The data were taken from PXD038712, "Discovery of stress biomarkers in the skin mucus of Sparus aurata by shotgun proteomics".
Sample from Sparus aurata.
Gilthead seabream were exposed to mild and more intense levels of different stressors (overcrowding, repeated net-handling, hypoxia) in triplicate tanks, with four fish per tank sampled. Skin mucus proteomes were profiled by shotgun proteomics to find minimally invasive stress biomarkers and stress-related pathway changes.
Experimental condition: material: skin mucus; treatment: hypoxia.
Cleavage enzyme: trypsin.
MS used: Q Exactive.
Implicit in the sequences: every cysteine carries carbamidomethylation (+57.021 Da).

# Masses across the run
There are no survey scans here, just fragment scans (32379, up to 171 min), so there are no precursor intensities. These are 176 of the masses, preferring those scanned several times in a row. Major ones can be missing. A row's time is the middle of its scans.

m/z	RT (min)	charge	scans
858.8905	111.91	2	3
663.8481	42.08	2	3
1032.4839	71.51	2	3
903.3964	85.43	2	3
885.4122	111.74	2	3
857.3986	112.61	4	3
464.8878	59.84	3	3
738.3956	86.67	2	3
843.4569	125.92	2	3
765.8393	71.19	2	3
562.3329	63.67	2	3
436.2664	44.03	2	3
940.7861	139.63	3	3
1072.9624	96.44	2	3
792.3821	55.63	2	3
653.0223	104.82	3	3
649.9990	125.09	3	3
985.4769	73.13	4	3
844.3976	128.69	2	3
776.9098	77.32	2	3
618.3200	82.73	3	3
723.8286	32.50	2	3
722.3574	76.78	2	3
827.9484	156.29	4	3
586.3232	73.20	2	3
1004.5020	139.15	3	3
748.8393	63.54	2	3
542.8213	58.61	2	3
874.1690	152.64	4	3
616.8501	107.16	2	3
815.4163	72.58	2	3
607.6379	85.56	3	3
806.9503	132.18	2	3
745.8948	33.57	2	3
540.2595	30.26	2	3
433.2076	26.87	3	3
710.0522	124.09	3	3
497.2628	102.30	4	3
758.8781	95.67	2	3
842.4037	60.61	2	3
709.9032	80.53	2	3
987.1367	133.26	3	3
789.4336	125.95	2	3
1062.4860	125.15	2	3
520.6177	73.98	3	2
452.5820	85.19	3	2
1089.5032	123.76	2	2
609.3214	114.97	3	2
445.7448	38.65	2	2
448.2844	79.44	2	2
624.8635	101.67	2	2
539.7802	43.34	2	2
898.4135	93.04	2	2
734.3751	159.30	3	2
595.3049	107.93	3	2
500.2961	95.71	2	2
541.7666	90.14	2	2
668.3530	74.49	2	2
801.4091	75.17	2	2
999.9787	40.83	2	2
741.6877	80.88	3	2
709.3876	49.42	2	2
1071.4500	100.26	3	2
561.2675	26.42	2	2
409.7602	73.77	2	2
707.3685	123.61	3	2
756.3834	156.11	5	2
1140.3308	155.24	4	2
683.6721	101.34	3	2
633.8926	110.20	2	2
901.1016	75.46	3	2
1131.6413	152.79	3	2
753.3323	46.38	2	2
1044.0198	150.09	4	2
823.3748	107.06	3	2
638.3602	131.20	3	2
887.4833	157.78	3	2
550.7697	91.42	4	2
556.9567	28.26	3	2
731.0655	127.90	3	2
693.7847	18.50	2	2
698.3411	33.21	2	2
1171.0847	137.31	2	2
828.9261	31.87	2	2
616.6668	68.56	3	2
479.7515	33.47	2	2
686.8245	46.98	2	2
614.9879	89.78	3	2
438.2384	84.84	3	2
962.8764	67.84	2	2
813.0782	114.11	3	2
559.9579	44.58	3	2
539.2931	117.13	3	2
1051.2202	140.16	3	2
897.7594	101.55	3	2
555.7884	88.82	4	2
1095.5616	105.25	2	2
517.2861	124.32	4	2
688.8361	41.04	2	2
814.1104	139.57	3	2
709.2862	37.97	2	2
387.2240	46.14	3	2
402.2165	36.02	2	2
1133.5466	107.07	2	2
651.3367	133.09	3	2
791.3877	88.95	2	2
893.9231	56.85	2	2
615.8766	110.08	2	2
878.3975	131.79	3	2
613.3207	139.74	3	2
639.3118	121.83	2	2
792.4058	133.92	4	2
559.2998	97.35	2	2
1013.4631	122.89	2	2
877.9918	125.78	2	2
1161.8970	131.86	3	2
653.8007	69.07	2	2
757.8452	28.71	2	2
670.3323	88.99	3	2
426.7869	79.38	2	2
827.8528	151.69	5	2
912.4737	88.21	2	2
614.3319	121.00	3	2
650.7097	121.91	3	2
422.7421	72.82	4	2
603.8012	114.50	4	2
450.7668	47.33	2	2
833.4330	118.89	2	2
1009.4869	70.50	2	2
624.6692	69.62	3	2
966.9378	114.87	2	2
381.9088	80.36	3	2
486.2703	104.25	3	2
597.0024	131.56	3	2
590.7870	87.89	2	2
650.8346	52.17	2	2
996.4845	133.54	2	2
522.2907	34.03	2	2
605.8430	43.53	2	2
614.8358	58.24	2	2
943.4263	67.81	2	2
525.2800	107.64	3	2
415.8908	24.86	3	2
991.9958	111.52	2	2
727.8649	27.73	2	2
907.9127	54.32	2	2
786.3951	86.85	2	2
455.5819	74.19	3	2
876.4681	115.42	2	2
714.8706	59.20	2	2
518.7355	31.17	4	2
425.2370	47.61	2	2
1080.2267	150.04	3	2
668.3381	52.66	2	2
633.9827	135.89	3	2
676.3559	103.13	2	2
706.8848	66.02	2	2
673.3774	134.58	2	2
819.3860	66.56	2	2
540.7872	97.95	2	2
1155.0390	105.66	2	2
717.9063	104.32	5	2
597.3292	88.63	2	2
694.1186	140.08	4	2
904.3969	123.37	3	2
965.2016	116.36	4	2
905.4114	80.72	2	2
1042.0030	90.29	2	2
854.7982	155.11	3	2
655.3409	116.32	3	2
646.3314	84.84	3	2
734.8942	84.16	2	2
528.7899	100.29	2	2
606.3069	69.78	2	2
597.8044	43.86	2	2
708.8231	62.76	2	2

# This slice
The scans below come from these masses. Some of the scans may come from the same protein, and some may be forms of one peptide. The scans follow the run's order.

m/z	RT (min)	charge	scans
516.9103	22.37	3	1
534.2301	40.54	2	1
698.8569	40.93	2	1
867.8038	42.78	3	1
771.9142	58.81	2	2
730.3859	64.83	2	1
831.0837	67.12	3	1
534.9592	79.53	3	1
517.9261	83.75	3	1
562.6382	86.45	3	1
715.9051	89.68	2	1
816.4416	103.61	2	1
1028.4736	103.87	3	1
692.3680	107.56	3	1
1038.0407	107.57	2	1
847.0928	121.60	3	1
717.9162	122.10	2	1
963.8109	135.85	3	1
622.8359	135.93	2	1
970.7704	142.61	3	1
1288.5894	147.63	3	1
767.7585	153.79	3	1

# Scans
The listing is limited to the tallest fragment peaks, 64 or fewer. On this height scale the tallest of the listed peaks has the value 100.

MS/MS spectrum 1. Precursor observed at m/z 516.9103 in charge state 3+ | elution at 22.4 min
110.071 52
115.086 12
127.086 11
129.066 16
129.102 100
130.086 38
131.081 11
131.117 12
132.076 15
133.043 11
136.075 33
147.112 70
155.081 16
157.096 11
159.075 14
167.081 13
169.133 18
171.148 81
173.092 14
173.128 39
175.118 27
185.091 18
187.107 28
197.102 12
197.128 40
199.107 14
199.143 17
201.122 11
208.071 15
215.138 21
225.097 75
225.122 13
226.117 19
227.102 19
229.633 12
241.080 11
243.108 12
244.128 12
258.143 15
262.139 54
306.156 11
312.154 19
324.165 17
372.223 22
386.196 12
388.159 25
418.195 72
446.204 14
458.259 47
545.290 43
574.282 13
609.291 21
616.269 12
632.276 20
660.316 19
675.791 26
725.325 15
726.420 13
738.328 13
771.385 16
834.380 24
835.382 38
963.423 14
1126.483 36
Candidate sequences:
1. VVSHYESSDSPVDK | almost certain
From: Sesquipedalian (LOC115571006, A0A671YKD7)
What each peak is:
147.112 y1
262.139 y2
458.259 y4
229.633 y4(2+)
545.290 y5
660.316 y6
834.380 y8
963.423 y9
1126.483 y10
632.276 y11(2+)
675.791 y12(2+)
725.325 y13(2+)
199.143 b2
129.102 y1-H2O
130.086 y1-NH3
244.128 y2-H2O
171.148 a2
306.156 int(VSH-H2O)
312.154 int(PVD)
324.165 int(VSH)
388.159 int(SHY)
110.071 imm H
136.075 imm Y

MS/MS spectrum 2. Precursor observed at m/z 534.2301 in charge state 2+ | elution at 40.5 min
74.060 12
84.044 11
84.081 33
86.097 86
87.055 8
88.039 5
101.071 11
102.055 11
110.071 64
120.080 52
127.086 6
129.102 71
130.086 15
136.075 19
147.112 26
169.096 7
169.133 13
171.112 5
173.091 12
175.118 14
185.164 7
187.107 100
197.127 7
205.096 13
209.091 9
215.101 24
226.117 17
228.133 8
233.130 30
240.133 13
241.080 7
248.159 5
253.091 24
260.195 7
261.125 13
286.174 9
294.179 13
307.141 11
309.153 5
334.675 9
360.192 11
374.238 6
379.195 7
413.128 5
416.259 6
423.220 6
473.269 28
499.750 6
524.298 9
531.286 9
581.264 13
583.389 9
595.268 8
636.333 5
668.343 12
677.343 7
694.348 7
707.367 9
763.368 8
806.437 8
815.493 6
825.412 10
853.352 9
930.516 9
Candidate sequences:
1. DVEEGDEKF | almost certain
From: Ribosome maturation protein SBDS (SBDS, A0A671WH79)
What each peak is:
294.179 y2
423.220 y3
595.268 y5
853.352 y7
215.101 b2
88.039 a1
187.107 a2
84.044 imm E-H2O
84.081 imm K-NH3
102.055 imm E
120.080 imm F
Likely co-fragmented peptide: HDTININLK (2+, m/z 534.30): y1 147.112, b2 253.091, y2 260.195, y3 374.238, b5 581.264, b6 694.348, y7 815.493, y8 930.516

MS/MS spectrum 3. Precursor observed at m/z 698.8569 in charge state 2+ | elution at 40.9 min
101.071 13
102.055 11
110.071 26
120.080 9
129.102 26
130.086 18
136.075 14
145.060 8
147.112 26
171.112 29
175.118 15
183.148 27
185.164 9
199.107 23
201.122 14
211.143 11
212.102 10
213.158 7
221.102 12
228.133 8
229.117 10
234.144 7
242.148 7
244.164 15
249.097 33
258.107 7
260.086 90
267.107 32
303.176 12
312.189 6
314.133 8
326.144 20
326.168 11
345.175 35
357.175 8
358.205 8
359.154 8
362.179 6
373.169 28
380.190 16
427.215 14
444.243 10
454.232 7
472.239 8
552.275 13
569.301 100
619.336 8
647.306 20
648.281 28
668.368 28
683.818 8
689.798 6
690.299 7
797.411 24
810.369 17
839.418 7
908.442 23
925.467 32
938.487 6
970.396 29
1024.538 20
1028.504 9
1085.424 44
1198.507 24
Candidate sequences:
1. SGDIVQEVPNNPK | almost certain
From: Probable E3 ubiquitin-protein ligase TRIML1 (LOC115595498, A0A671Z263)
What each peak is:
147.112 y1
244.164 y2
358.205 y3
569.301 y5
668.368 y6
797.411 y7
1024.538 y9
145.060 b2
260.086 b3
373.169 b4
472.239 b5
129.102 y1-H2O
130.086 y1-NH3
552.275 y5-NH3
345.175 a4
444.243 a5
326.144 int(PNN)
326.168 int(EVP)
357.175 int(VQE)
101.071 imm Q
102.055 imm E
Likely co-fragmented peptide: TPLDCYSQEQR (2+, m/z 698.81): y1 175.118, b2 199.107, y2 303.176, b3 312.189, b4 427.215, y5 647.306, y6 810.369, y7 970.396, y8 1085.424, y9 1198.507

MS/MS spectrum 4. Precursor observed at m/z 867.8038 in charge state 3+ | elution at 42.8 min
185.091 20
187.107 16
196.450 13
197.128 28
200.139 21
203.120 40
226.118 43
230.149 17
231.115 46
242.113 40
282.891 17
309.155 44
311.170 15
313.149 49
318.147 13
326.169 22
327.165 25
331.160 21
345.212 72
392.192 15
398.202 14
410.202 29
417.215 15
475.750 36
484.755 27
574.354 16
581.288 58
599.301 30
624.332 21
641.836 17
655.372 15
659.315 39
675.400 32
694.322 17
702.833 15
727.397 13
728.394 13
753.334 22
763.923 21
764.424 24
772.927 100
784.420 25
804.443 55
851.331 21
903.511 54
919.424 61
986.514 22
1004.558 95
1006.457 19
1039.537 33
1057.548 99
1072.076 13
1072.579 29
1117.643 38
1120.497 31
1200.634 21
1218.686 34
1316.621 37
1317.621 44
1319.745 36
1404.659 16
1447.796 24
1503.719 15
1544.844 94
Candidate sequences: no reliable match
Seems to contain ions of: VMVSPVNSPGATASCQK (2+, m/z 866.92): b2 231.115, b4 417.215, y6 694.322, y9 919.424, y10 1006.457, y13 1316.621

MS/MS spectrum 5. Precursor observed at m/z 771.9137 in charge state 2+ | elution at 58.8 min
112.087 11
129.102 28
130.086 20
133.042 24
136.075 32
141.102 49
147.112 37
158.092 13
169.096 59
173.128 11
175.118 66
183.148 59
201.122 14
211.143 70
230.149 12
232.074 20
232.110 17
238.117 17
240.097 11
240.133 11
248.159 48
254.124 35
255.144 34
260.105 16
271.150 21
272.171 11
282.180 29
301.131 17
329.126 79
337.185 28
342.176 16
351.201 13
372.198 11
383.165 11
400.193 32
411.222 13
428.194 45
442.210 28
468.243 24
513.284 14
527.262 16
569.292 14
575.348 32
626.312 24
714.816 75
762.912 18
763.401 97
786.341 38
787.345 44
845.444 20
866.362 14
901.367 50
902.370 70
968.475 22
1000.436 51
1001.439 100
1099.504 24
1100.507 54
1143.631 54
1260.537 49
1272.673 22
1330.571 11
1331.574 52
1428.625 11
Candidate sequences:
1. NREPTQLESLSIR | highly likely
From: Small nuclear ribonucleoprotein Sm D1 (SNRPD1, A0A671UFD8)
What each peak is:
175.118 y1
575.348 y5
1143.631 y10
1272.673 y11
271.150 b2
400.193 b3
968.475 b8
158.092 y1-NH3
254.124 b2-NH3
383.165 b3-NH3
372.198 a3
762.912 precursor-H2O(2+)
763.401 precursor-NH3(2+)
112.087 imm R-NH3
Likely co-fragmented peptide: LPACVVDCGTGYTK (2+, m/z 770.86): y1 147.112, b2 211.143, y2 248.159, b3 282.180, y3 411.222, b4 442.210, y4 468.243, y5 569.292, y6 626.312, y7 786.341, y8 901.367, y9 1000.436, y10 1099.504, y12 1330.571

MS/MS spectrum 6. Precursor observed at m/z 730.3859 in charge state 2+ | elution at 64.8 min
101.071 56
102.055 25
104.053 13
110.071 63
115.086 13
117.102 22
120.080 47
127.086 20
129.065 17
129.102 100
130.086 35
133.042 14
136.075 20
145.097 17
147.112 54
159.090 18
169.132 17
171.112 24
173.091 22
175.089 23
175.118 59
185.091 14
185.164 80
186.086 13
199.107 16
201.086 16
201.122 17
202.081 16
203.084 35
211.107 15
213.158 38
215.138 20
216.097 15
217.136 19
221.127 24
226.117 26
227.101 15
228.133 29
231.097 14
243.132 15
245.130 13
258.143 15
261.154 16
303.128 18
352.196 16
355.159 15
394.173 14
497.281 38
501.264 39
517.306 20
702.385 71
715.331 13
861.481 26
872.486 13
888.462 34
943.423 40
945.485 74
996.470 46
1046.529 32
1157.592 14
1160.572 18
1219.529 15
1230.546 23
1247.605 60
Candidate sequences:
1. VLSNTGWGQTQIR | almost certain
From: Trinucleotide repeat-containing gene 6B protein-like (tnrc6ba, A0A671ULP8)
What each peak is:
175.118 y1
517.306 y4
702.385 y6
888.462 y7
945.485 y8
1046.529 y9
1160.572 y10
1247.605 y11
213.158 b2
185.164 a2
303.128 int(SNT)
101.071 imm Q
159.090 imm W

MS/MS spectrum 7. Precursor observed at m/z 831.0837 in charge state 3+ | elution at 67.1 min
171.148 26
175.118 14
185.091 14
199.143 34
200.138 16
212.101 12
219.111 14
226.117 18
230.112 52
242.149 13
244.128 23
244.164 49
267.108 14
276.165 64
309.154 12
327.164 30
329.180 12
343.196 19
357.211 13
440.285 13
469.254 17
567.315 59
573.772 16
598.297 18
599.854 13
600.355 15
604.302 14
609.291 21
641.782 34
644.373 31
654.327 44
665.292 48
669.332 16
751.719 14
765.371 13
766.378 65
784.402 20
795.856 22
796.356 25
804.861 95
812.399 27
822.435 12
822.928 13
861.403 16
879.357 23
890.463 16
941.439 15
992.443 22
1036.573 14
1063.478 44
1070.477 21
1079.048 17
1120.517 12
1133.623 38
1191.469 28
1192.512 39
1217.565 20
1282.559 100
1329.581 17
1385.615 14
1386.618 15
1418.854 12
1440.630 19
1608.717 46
Candidate sequences:
1. VVTQLAGTLPAGTPDEEGTPHSASR | highly likely
From: BCAS3 microtubule associated cell migration factor (BCAS3, A0A671VH73)
What each peak is:
175.118 y1
654.327 y6
812.399 y8
941.439 y9
1070.477 y10
1282.559 y12
641.782 y12(2+)
1440.630 y14
1608.717 y16
804.861 y16(2+)
861.403 y17(2+)
199.143 b2
795.856 y16-H2O(2+)
796.356 y16-NH3(2+)
171.148 a2
212.101 int(AGT-H2O)
226.117 int(PAG)
230.112 int(AGT)
242.149 int(LAG)
327.164 int(PAGT)
329.180 int(VTQ)
343.196 int(TQL)

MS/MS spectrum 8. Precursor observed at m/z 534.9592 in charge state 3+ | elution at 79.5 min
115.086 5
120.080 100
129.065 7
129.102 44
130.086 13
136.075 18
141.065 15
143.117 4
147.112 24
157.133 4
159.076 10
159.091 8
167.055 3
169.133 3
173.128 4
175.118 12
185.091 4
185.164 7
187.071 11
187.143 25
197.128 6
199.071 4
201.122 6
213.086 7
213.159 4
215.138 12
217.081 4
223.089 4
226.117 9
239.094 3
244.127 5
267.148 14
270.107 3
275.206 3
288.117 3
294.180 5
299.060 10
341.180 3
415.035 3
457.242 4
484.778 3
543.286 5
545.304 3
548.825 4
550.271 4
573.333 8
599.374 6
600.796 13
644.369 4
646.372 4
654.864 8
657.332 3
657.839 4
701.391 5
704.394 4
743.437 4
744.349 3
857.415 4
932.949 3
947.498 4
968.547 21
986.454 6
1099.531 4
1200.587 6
Candidate sequences:
1. FFPDKPQVVEQIR | almost certain
From: Glutathione synthetase (GSS, A0A671UDV2)
What each peak is:
175.118 y1
545.304 y4
644.369 y5
743.437 y6
968.547 y8
484.778 y8(2+)
548.825 y9(2+)
654.864 y11(2+)
267.148 a2
341.180 int(PDK)
120.080 imm F
Likely co-fragmented peptide: ADTLTLEERDYFK (3+, m/z 534.27): y1 147.112, b2 187.071, b3 288.117, y2 294.180, y3 457.242, y6 857.415, y7 986.454, y8 1099.531, y9 1200.587

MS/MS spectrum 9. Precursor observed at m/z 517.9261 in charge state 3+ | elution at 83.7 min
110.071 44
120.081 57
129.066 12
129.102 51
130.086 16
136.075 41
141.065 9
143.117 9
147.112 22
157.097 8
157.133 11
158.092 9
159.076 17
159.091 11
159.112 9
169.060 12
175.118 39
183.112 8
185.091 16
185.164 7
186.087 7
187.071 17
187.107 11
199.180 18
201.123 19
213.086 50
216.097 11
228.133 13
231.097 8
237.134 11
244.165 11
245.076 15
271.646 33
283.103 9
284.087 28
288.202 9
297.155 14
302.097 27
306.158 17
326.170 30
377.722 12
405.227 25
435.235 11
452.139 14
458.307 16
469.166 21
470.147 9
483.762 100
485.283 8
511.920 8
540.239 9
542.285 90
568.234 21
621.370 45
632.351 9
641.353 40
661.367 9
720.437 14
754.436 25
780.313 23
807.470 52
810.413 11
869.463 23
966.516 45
Candidate sequences:
1. QGDEGVPDLVHVMR | almost certain
From: Protein phosphatase 1A (PPM1A, A0A671WF98)
What each peak is:
175.118 y1
306.158 y2
405.227 y3
542.285 y4
271.646 y4(2+)
641.353 y5
754.436 y6
377.722 y6(2+)
869.463 y7
435.235 y7(2+)
966.516 y8
483.762 y8(2+)
186.087 b2
169.060 b2-NH3
283.103 b3-H2O
284.087 b3-NH3
469.166 b5-H2O
470.147 b5-NH3
568.234 b6-H2O
780.313 b8-H2O
158.092 a2
511.920 precursor-H2O(3+)
129.102 int(GV-CO)
157.097 int(GV)
159.076 int(EG-CO)
185.091 int(PD-CO)
187.071 int(EG)
213.086 int(PD)
237.134 int(VH)
245.076 int(DE)
302.097 int(GDE)
326.170 int(PDL)
661.367 int(PDLVHV)
110.071 imm H

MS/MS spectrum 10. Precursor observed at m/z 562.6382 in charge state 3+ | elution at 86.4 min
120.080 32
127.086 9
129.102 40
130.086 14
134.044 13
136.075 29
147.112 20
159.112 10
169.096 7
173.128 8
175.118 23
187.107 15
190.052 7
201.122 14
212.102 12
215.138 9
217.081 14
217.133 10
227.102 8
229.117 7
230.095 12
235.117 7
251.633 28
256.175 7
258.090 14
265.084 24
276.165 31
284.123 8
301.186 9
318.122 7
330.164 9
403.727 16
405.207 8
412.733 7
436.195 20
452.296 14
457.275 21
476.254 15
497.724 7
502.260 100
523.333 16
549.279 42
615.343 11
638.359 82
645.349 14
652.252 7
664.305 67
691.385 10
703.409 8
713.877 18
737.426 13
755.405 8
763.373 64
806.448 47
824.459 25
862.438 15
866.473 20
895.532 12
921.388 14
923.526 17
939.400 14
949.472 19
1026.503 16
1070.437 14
Candidate sequences: no confident match

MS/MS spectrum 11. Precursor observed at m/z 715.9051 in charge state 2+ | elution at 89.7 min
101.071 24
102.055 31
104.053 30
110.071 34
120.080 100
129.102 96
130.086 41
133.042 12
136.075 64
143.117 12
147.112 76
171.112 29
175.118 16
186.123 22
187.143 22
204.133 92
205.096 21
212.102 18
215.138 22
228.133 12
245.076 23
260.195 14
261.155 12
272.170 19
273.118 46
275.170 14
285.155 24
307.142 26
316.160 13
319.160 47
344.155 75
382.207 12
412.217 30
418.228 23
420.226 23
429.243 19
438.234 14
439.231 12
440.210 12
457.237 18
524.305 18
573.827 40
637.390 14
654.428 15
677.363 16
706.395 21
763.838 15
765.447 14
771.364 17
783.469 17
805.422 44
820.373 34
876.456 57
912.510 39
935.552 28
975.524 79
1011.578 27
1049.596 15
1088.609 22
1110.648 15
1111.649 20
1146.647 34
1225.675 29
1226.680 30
Candidate sequences:
1. IGNPNGLQITYLK | almost certain
From: ArfGAP with dual PH domains 1 (zgc:92360, A0A671U9X5)
What each peak is:
147.112 y1
260.195 y2
524.305 y4
637.390 y5
765.447 y6
935.552 y8
1049.596 y9
1146.647 y10
573.827 y10(2+)
171.112 b2
285.155 b3
382.207 b4
129.102 y1-H2O
130.086 y1-NH3
143.117 a2
101.071 imm Q
136.075 imm Y

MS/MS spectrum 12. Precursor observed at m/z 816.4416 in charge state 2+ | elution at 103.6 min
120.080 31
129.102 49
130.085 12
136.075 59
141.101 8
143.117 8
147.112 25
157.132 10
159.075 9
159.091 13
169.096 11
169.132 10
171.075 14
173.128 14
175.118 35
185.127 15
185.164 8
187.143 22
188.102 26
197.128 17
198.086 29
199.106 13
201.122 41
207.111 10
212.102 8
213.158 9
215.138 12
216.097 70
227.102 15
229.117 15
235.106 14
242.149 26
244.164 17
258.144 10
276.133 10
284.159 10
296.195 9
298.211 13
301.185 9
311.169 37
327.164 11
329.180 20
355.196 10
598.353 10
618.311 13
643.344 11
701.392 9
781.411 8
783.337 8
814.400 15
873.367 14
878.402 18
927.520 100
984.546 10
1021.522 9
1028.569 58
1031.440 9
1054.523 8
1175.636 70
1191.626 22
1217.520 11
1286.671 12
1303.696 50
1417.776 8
Candidate sequences:
1. NTIQFTPTQIEAIR | highly likely
From: RNA helicase aquarius (AQR, A0A671V0T6)
What each peak is:
175.118 y1
927.520 y8
1028.569 y9
1175.636 y10
1303.696 y11
216.097 b2
329.180 b3
1286.671 y11-NH3
643.344 y11-H2O(2+)
198.086 b2-H2O
311.169 b3-H2O
188.102 a2
301.185 a3
157.132 int(AI-CO)
185.127 int(AI)
187.143 int(TI-CO)
197.128 int(TI-H2O)
199.106 int(TP)
215.138 int(TI)
242.149 int(IQ)
276.133 int(QF)
327.164 int(PTQ)
120.080 imm F

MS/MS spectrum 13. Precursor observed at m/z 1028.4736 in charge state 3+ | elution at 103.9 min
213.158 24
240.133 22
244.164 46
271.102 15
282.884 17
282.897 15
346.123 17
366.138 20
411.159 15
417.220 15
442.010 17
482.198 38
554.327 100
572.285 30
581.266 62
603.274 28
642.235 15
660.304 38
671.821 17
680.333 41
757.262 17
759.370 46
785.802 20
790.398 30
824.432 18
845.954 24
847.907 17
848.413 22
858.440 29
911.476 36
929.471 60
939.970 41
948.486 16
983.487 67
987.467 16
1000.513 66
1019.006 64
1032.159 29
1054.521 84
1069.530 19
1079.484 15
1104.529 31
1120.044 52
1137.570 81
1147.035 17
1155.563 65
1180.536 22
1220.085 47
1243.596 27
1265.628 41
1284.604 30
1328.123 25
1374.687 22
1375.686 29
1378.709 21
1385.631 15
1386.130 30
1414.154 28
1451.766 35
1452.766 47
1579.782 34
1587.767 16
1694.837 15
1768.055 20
Candidate sequences:
1. ANAGDSEEAMAASALDSNIQHAAVVNEGGQR | almost certain
From: GA binding protein transcription factor subunit beta 2a (gabpb2a, A0A671UN47)
What each peak is:
417.220 y4
660.304 y6
759.370 y7
858.440 y8
929.471 y9
1000.513 y10
1137.570 y11
1265.628 y12
1378.709 y13
1579.782 y15
790.398 y15(2+)
847.907 y16(2+)
939.970 y18(2+)
983.487 y19(2+)
1019.006 y20(2+)
1054.521 y21(2+)
1120.044 y22(2+)
1155.563 y23(2+)
1220.085 y24(2+)
1284.604 y25(2+)
1328.123 y26(2+)
1385.631 y27(2+)
1414.154 y28(2+)
411.159 b5-H2O
757.262 b8-NH3
346.123 int(SEE)
848.413 y16(2+) 13C
1386.130 y27(2+) 13C

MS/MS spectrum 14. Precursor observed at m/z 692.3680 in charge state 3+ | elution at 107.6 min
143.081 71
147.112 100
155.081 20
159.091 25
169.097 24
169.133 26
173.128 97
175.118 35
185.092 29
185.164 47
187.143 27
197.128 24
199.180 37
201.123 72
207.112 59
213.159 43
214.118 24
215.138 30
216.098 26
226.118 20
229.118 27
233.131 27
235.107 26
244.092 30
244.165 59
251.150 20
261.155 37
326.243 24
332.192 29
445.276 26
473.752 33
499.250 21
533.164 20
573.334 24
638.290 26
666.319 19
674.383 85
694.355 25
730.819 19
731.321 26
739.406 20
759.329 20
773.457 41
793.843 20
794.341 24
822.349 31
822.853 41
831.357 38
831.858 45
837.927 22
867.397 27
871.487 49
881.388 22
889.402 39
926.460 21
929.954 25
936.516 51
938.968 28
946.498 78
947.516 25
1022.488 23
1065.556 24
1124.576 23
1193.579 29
Candidate sequences:
1. AAAPSVSQINAEYVTQLANK | highly likely
From: RNA helicase aquarius (AQR, A0A671V0T6)
What each peak is:
147.112 y1
261.155 y2
332.192 y3
445.276 y4
573.334 y5
674.383 y6
773.457 y7
936.516 y8
1065.556 y9
143.081 b2
214.118 b3
694.355 b8-H2O
499.250 int(PSVSQ)

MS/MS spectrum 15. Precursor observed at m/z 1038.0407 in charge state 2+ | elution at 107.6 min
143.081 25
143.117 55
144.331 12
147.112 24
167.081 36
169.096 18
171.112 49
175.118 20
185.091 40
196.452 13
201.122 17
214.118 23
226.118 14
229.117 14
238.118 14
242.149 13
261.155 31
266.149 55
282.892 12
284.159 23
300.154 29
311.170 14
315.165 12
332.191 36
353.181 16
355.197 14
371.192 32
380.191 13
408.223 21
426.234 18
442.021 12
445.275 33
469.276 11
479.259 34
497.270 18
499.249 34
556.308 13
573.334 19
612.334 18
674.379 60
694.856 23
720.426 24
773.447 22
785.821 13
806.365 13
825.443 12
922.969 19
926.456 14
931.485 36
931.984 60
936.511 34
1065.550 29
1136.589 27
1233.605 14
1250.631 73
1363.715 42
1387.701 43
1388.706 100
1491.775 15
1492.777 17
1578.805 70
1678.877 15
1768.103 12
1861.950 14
Same neutral mass as scan 14, at another charge and at about the same time. The peaks in common include that scan's y2, y3, y4, y5, y6, y7, y8 and y9.
Candidate sequences:
1. AAAPSVSQINAEYVTQLANK | almost certain
From: RNA helicase aquarius (AQR, A0A671V0T6)
What each peak is:
147.112 y1
261.155 y2
332.191 y3
445.275 y4
573.334 y5
674.379 y6
773.447 y7
936.511 y8
1065.550 y9
1136.589 y10
1250.631 y11
1363.715 y12
1491.775 y13
1578.805 y14
1861.950 y17
931.485 y17(2+)
143.081 b2
214.118 b3
311.170 b4
497.270 b6
825.443 b9
315.165 y3-NH3
556.308 y5-NH3
1233.605 y11-NH3
922.969 y17-NH3(2+)
380.191 b5-H2O
479.259 b6-H2O
469.276 a6
167.081 int(PS-H2O)
169.096 int(AP)
185.091 int(PS)
201.122 int(VT)
242.149 int(QI)
266.149 int(PSV-H2O)
284.159 int(PSV)
355.197 int(APSV)
371.192 int(PSVS)
499.249 int(PSVSQ)
612.334 int(PSVSQI)
931.984 y17(2+) 13C
1492.777 y13 13C

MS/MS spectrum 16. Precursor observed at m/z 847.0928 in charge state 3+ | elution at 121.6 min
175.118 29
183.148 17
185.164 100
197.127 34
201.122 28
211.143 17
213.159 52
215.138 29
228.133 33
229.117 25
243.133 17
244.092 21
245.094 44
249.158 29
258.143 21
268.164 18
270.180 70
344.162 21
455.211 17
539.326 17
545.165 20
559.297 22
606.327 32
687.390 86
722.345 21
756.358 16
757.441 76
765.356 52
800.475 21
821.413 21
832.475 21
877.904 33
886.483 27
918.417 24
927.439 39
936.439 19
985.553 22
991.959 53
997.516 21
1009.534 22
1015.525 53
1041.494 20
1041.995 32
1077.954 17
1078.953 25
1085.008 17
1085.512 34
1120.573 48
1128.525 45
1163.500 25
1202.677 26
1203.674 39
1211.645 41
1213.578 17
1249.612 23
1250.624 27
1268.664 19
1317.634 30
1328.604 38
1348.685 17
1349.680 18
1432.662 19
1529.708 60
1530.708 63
Candidate sequences:
1. ELGADHVVDYTAGPVEEPLSALEK | highly likely
From: NAD(P)H oxidoreductase RTN4IP1, mitochondrial (RTN4IP1, A0A671VTY9)
What each peak is:
757.441 y7
886.483 y8
1015.525 y9
1211.645 y11
606.327 y11(2+)
1268.664 y12
243.133 b2
722.345 b7
821.413 b8
936.439 b9
1328.604 b13
258.143 y2-H2O
997.516 y9-H2O
215.138 a2
244.092 int(GAD)
455.211 int(PVEE)

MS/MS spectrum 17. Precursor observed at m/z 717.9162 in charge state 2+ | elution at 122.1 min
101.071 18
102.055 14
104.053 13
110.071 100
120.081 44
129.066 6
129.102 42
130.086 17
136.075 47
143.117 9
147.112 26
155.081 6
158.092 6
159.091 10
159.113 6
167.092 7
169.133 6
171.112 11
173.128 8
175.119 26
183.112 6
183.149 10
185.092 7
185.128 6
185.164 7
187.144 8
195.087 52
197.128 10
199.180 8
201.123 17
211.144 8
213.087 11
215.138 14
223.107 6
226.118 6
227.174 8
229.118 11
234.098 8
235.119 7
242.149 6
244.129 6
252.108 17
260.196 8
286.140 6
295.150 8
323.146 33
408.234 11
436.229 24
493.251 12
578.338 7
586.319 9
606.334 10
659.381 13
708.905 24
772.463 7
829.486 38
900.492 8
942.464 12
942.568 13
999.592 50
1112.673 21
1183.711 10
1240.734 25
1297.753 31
Candidate sequences:
1. HGGALGLGLAALGTAR | highly likely
From: 26S proteasome non-ATPase regulatory subunit 1 (PSMD1, A0A671Z486)
What each peak is:
175.119 y1
659.381 y7
772.463 y8
829.486 y9
942.568 y10
999.592 y11
1112.673 y12
1183.711 y13
1240.734 y14
1297.753 y15
195.087 b2
252.108 b3
323.146 b4
436.229 b5
493.251 b6
606.334 b7
158.092 y1-NH3
234.098 b3-H2O
167.092 a2
295.150 a4
408.234 a5
578.338 a7
708.905 precursor-H2O(2+)
101.071 int(GA-CO)
129.066 int(GA)
143.117 int(LG-CO)
171.112 int(LG)
185.128 int(AL)
242.149 int(GAL)
110.071 imm H

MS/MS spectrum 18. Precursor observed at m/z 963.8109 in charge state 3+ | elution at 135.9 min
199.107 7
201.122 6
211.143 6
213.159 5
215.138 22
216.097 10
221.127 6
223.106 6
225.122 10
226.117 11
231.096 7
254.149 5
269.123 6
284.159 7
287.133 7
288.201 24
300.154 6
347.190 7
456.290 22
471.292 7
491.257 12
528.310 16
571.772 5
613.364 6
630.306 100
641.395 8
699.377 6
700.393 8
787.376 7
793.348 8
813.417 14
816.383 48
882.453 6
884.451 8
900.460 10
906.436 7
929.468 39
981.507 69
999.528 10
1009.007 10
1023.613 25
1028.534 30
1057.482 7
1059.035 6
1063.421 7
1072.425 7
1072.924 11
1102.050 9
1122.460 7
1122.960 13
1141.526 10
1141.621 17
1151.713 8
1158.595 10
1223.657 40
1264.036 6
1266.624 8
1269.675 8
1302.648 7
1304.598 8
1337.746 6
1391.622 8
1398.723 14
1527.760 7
Candidate sequences:
1. ASQASELSFENNDVMDKPIISPLDLR | highly likely
From: protein kinase C (PKN2, A0A671XPI9)
What each peak is:
288.201 y2
613.364 y5
700.393 y6
1023.613 y9
1151.713 y10
1102.050 y19(2+)
1158.595 y20(2+)
1266.624 y22(2+)
287.133 b3
269.123 b3-H2O
Likely co-fragmented peptide: VSLTEEQLVLWPADAEK (2+, m/z 964.51): y3 347.190, y6 630.306, b7 787.376, y7 816.383, b8 900.460, y8 929.468, b9 999.528, y9 1028.534, y10 1141.621, y11 1269.675, y12 1398.723, y13 1527.760

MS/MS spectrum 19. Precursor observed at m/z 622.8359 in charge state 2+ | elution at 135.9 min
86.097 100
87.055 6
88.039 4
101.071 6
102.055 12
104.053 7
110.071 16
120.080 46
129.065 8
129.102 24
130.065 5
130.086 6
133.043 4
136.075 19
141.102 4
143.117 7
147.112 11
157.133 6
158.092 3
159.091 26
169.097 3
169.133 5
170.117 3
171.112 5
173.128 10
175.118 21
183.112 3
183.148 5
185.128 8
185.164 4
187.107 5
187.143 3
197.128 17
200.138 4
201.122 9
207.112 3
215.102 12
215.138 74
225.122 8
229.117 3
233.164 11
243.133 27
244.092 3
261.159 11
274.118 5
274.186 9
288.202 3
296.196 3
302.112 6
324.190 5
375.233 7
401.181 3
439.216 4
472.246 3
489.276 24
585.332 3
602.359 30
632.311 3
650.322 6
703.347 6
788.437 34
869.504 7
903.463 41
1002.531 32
Candidate sequences:
1. EIVDWLNSIR | almost certain
From: ArfGAP with dual PH domains 1 (zgc:92360, A0A671U9X5)
What each peak is:
175.118 y1
288.202 y2
375.233 y3
489.276 y4
602.359 y5
788.437 y6
903.463 y7
1002.531 y8
243.133 b2
158.092 y1-NH3
472.246 y4-NH3
585.332 y5-NH3
225.122 b2-H2O
324.190 b3-H2O
439.216 b4-H2O
102.055 a1
215.138 a2
173.128 int(SI-CO)
183.112 int(SI-H2O)
187.107 int(VD-CO)
201.122 int(SI)
215.102 int(VD)
274.118 int(DW-CO)
302.112 int(DW)
401.181 int(VDW)
86.097 imm L/I
87.055 imm N
88.039 imm D
159.091 imm W

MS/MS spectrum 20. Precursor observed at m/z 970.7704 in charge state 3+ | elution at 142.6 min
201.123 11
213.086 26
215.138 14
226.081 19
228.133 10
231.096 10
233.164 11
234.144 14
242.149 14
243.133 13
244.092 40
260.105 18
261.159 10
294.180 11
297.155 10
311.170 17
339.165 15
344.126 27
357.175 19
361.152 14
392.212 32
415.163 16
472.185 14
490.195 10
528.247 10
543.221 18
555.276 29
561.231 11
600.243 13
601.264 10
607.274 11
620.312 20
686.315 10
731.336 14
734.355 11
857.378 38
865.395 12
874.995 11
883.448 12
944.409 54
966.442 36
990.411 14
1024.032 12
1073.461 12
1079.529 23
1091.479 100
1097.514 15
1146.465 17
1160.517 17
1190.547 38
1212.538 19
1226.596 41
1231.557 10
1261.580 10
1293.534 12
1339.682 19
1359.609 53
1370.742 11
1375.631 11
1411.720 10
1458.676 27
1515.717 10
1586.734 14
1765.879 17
Candidate sequences:
1. ETMQAGIDNGEFIENAVFSGNMYGTSK | almost certain
From: Guanylate kinase (GUK1, A0A671TWK8)
What each peak is:
234.144 y2
392.212 y4
555.276 y5
686.315 y6
857.378 y8
944.409 y9
1091.479 y10
1190.547 y11
1261.580 y12
1375.631 y13
231.096 b2
490.195 b4
561.231 b5
731.336 b7
1146.465 b11
1293.534 b12
1073.461 y10-H2O
213.086 b2-H2O
344.126 b3-H2O
472.185 b4-H2O
543.221 b5-H2O
600.243 b6-H2O
215.138 int(IE-CO)
226.081 int(EN-H2O)
233.164 int(FI-CO)
242.149 int(AGI)
243.133 int(IE)
244.092 int(EN)
260.105 int(MQ)
261.159 int(FI)
339.165 int(IEN-H2O)
357.175 int(IEN)
361.152 int(TMQ)

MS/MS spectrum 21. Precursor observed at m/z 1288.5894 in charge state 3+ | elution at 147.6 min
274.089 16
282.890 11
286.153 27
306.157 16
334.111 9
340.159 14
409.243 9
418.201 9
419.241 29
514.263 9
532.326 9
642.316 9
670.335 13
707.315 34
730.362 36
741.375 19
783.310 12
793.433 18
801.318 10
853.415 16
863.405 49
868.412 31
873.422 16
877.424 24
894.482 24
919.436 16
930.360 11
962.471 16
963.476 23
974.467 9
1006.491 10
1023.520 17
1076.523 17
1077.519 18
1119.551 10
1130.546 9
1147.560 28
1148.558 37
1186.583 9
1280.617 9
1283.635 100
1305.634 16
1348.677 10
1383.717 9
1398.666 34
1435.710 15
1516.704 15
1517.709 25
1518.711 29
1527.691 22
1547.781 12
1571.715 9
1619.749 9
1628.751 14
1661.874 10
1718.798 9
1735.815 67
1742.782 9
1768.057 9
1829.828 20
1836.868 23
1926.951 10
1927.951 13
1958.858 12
Candidate sequences:
1. VWLDPNQYQQDMTSSIQSNTEDPYETFNIIMR | almost certain
From: RNA helicase aquarius (AQR, A0A671V0T6)
What each peak is:
306.157 y2
419.241 y3
532.326 y4
793.433 y6
894.482 y7
1023.520 y8
1186.583 y9
1283.635 y10
642.316 y10(2+)
1398.666 y11
1527.691 y12
1628.751 y13
1742.782 y14
1829.828 y15
286.153 b2
514.263 b4
853.415 b7
1006.491 y8-NH3
340.159 int(PNQ)

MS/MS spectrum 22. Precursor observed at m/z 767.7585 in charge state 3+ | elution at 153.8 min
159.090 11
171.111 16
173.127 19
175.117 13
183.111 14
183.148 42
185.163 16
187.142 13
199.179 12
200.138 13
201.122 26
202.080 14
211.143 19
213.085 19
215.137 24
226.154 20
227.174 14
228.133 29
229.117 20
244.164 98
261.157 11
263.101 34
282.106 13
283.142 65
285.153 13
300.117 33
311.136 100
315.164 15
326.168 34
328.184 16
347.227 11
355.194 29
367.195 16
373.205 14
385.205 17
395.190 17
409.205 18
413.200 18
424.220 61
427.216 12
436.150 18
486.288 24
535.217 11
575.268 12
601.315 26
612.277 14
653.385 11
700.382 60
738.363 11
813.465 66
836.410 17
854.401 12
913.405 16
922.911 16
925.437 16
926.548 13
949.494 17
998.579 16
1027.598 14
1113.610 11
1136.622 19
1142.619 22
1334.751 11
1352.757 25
Candidate sequences:
1. YFILPDSLPLDTLLVDIEPK | almost certain
From: Small nuclear ribonucleoprotein Sm D1 (SNRPD1, A0A671UFD8)
What each peak is:
244.164 y2
373.205 y3
486.288 y4
601.315 y5
700.382 y6
813.465 y7
926.548 y8
1027.598 y9
1142.619 y10
1352.757 y12
311.136 b2
424.220 b3
836.410 b7
949.494 b8
226.154 y2-H2O
355.194 y3-H2O
1334.751 y12-H2O
283.142 a2
173.127 int(SL-CO)
183.111 int(SL-H2O)
183.148 int(LP-CO)
187.142 int(TL-CO)
199.179 int(IL-CO)
201.122 int(SL)
211.143 int(LP)
213.085 int(PD)
215.137 int(TL)
227.174 int(IL)
229.117 int(LD)
261.157 int(FI)
282.106 int(PDS-H2O)
300.117 int(PDS)
326.168 int(LPD)
328.184 int(LVD)
413.200 int(LPDS)
427.216 int(PLDT)
653.385 int(PLDTLL)

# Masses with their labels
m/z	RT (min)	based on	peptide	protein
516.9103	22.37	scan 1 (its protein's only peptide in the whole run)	VVSHYESSDSPVDK	Sesquipedalian (A0A671YKD7) (rests on one peptide)
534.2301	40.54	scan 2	DVEEGDEKF	SBDS
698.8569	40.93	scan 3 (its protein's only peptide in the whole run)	SGDIVQEVPNNPK	Probable E3 ubiquitin-protein ligase TRIML1 (A0A671Z263) (rests on one peptide)
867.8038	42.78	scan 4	unknown	-
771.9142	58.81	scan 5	NREPTQLESLSIR	SNRPD1
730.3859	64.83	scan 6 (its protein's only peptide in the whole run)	VLSNTGWGQTQIR	tnrc6ba (rests on one peptide)
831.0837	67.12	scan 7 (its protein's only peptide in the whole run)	VVTQLAGTLPAGTPDEEGTPHSASR	BCAS3 (rests on one peptide)
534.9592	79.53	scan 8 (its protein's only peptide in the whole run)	FFPDKPQVVEQIR	GSS (rests on one peptide)
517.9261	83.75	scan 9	QGDEGVPDLVHVMR	PPM1A
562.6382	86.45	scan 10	unknown	-
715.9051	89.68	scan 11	IGNPNGLQITYLK	ArfGAP with dual PH domains 1 (A0A671U9X5)
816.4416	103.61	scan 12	NTIQFTPTQIEAIR	AQR
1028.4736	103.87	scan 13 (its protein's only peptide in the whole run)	ANAGDSEEAMAASALDSNIQHAAVVNEGGQR	gabpb2a (rests on one peptide)
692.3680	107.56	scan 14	AAAPSVSQINAEYVTQLANK	AQR
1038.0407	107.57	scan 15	AAAPSVSQINAEYVTQLANK	AQR
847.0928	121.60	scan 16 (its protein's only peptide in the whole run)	ELGADHVVDYTAGPVEEPLSALEK	RTN4IP1 (rests on one peptide)
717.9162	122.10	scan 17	HGGALGLGLAALGTAR	PSMD1
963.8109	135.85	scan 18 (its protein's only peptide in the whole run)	ASQASELSFENNDVMDKPIISPLDLR	PKN2 (rests on one peptide)
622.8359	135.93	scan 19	EIVDWLNSIR	ArfGAP with dual PH domains 1 (A0A671U9X5)
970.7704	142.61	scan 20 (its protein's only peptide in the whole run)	ETMQAGIDNGEFIENAVFSGNMYGTSK	GUK1 (rests on one peptide)
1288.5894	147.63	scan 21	VWLDPNQYQQDMTSSIQSNTEDPYETFNIIMR	AQR
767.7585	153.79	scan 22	YFILPDSLPLDTLLVDIEPK	SNRPD1

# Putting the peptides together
- Scans 5 and 22: 2 peptides of Small nuclear ribonucleoprotein Sm D1 (SNRPD1, A0A671UFD8). These scans cover residues 49-61 and 67-86 of its 136 residues.
- Scans 11 and 19: 2 peptides of ArfGAP with dual PH domains 1 (zgc:92360, A0A671U9X5). These scans cover residues 196-208 and 224-233 of its 383 residues.
- Scans 12, 14, 15 and 21: 3 peptides of RNA helicase aquarius (AQR, A0A671V0T6). These scans cover residues 13-32, 630-661 and 802-815 of its 1468 residues.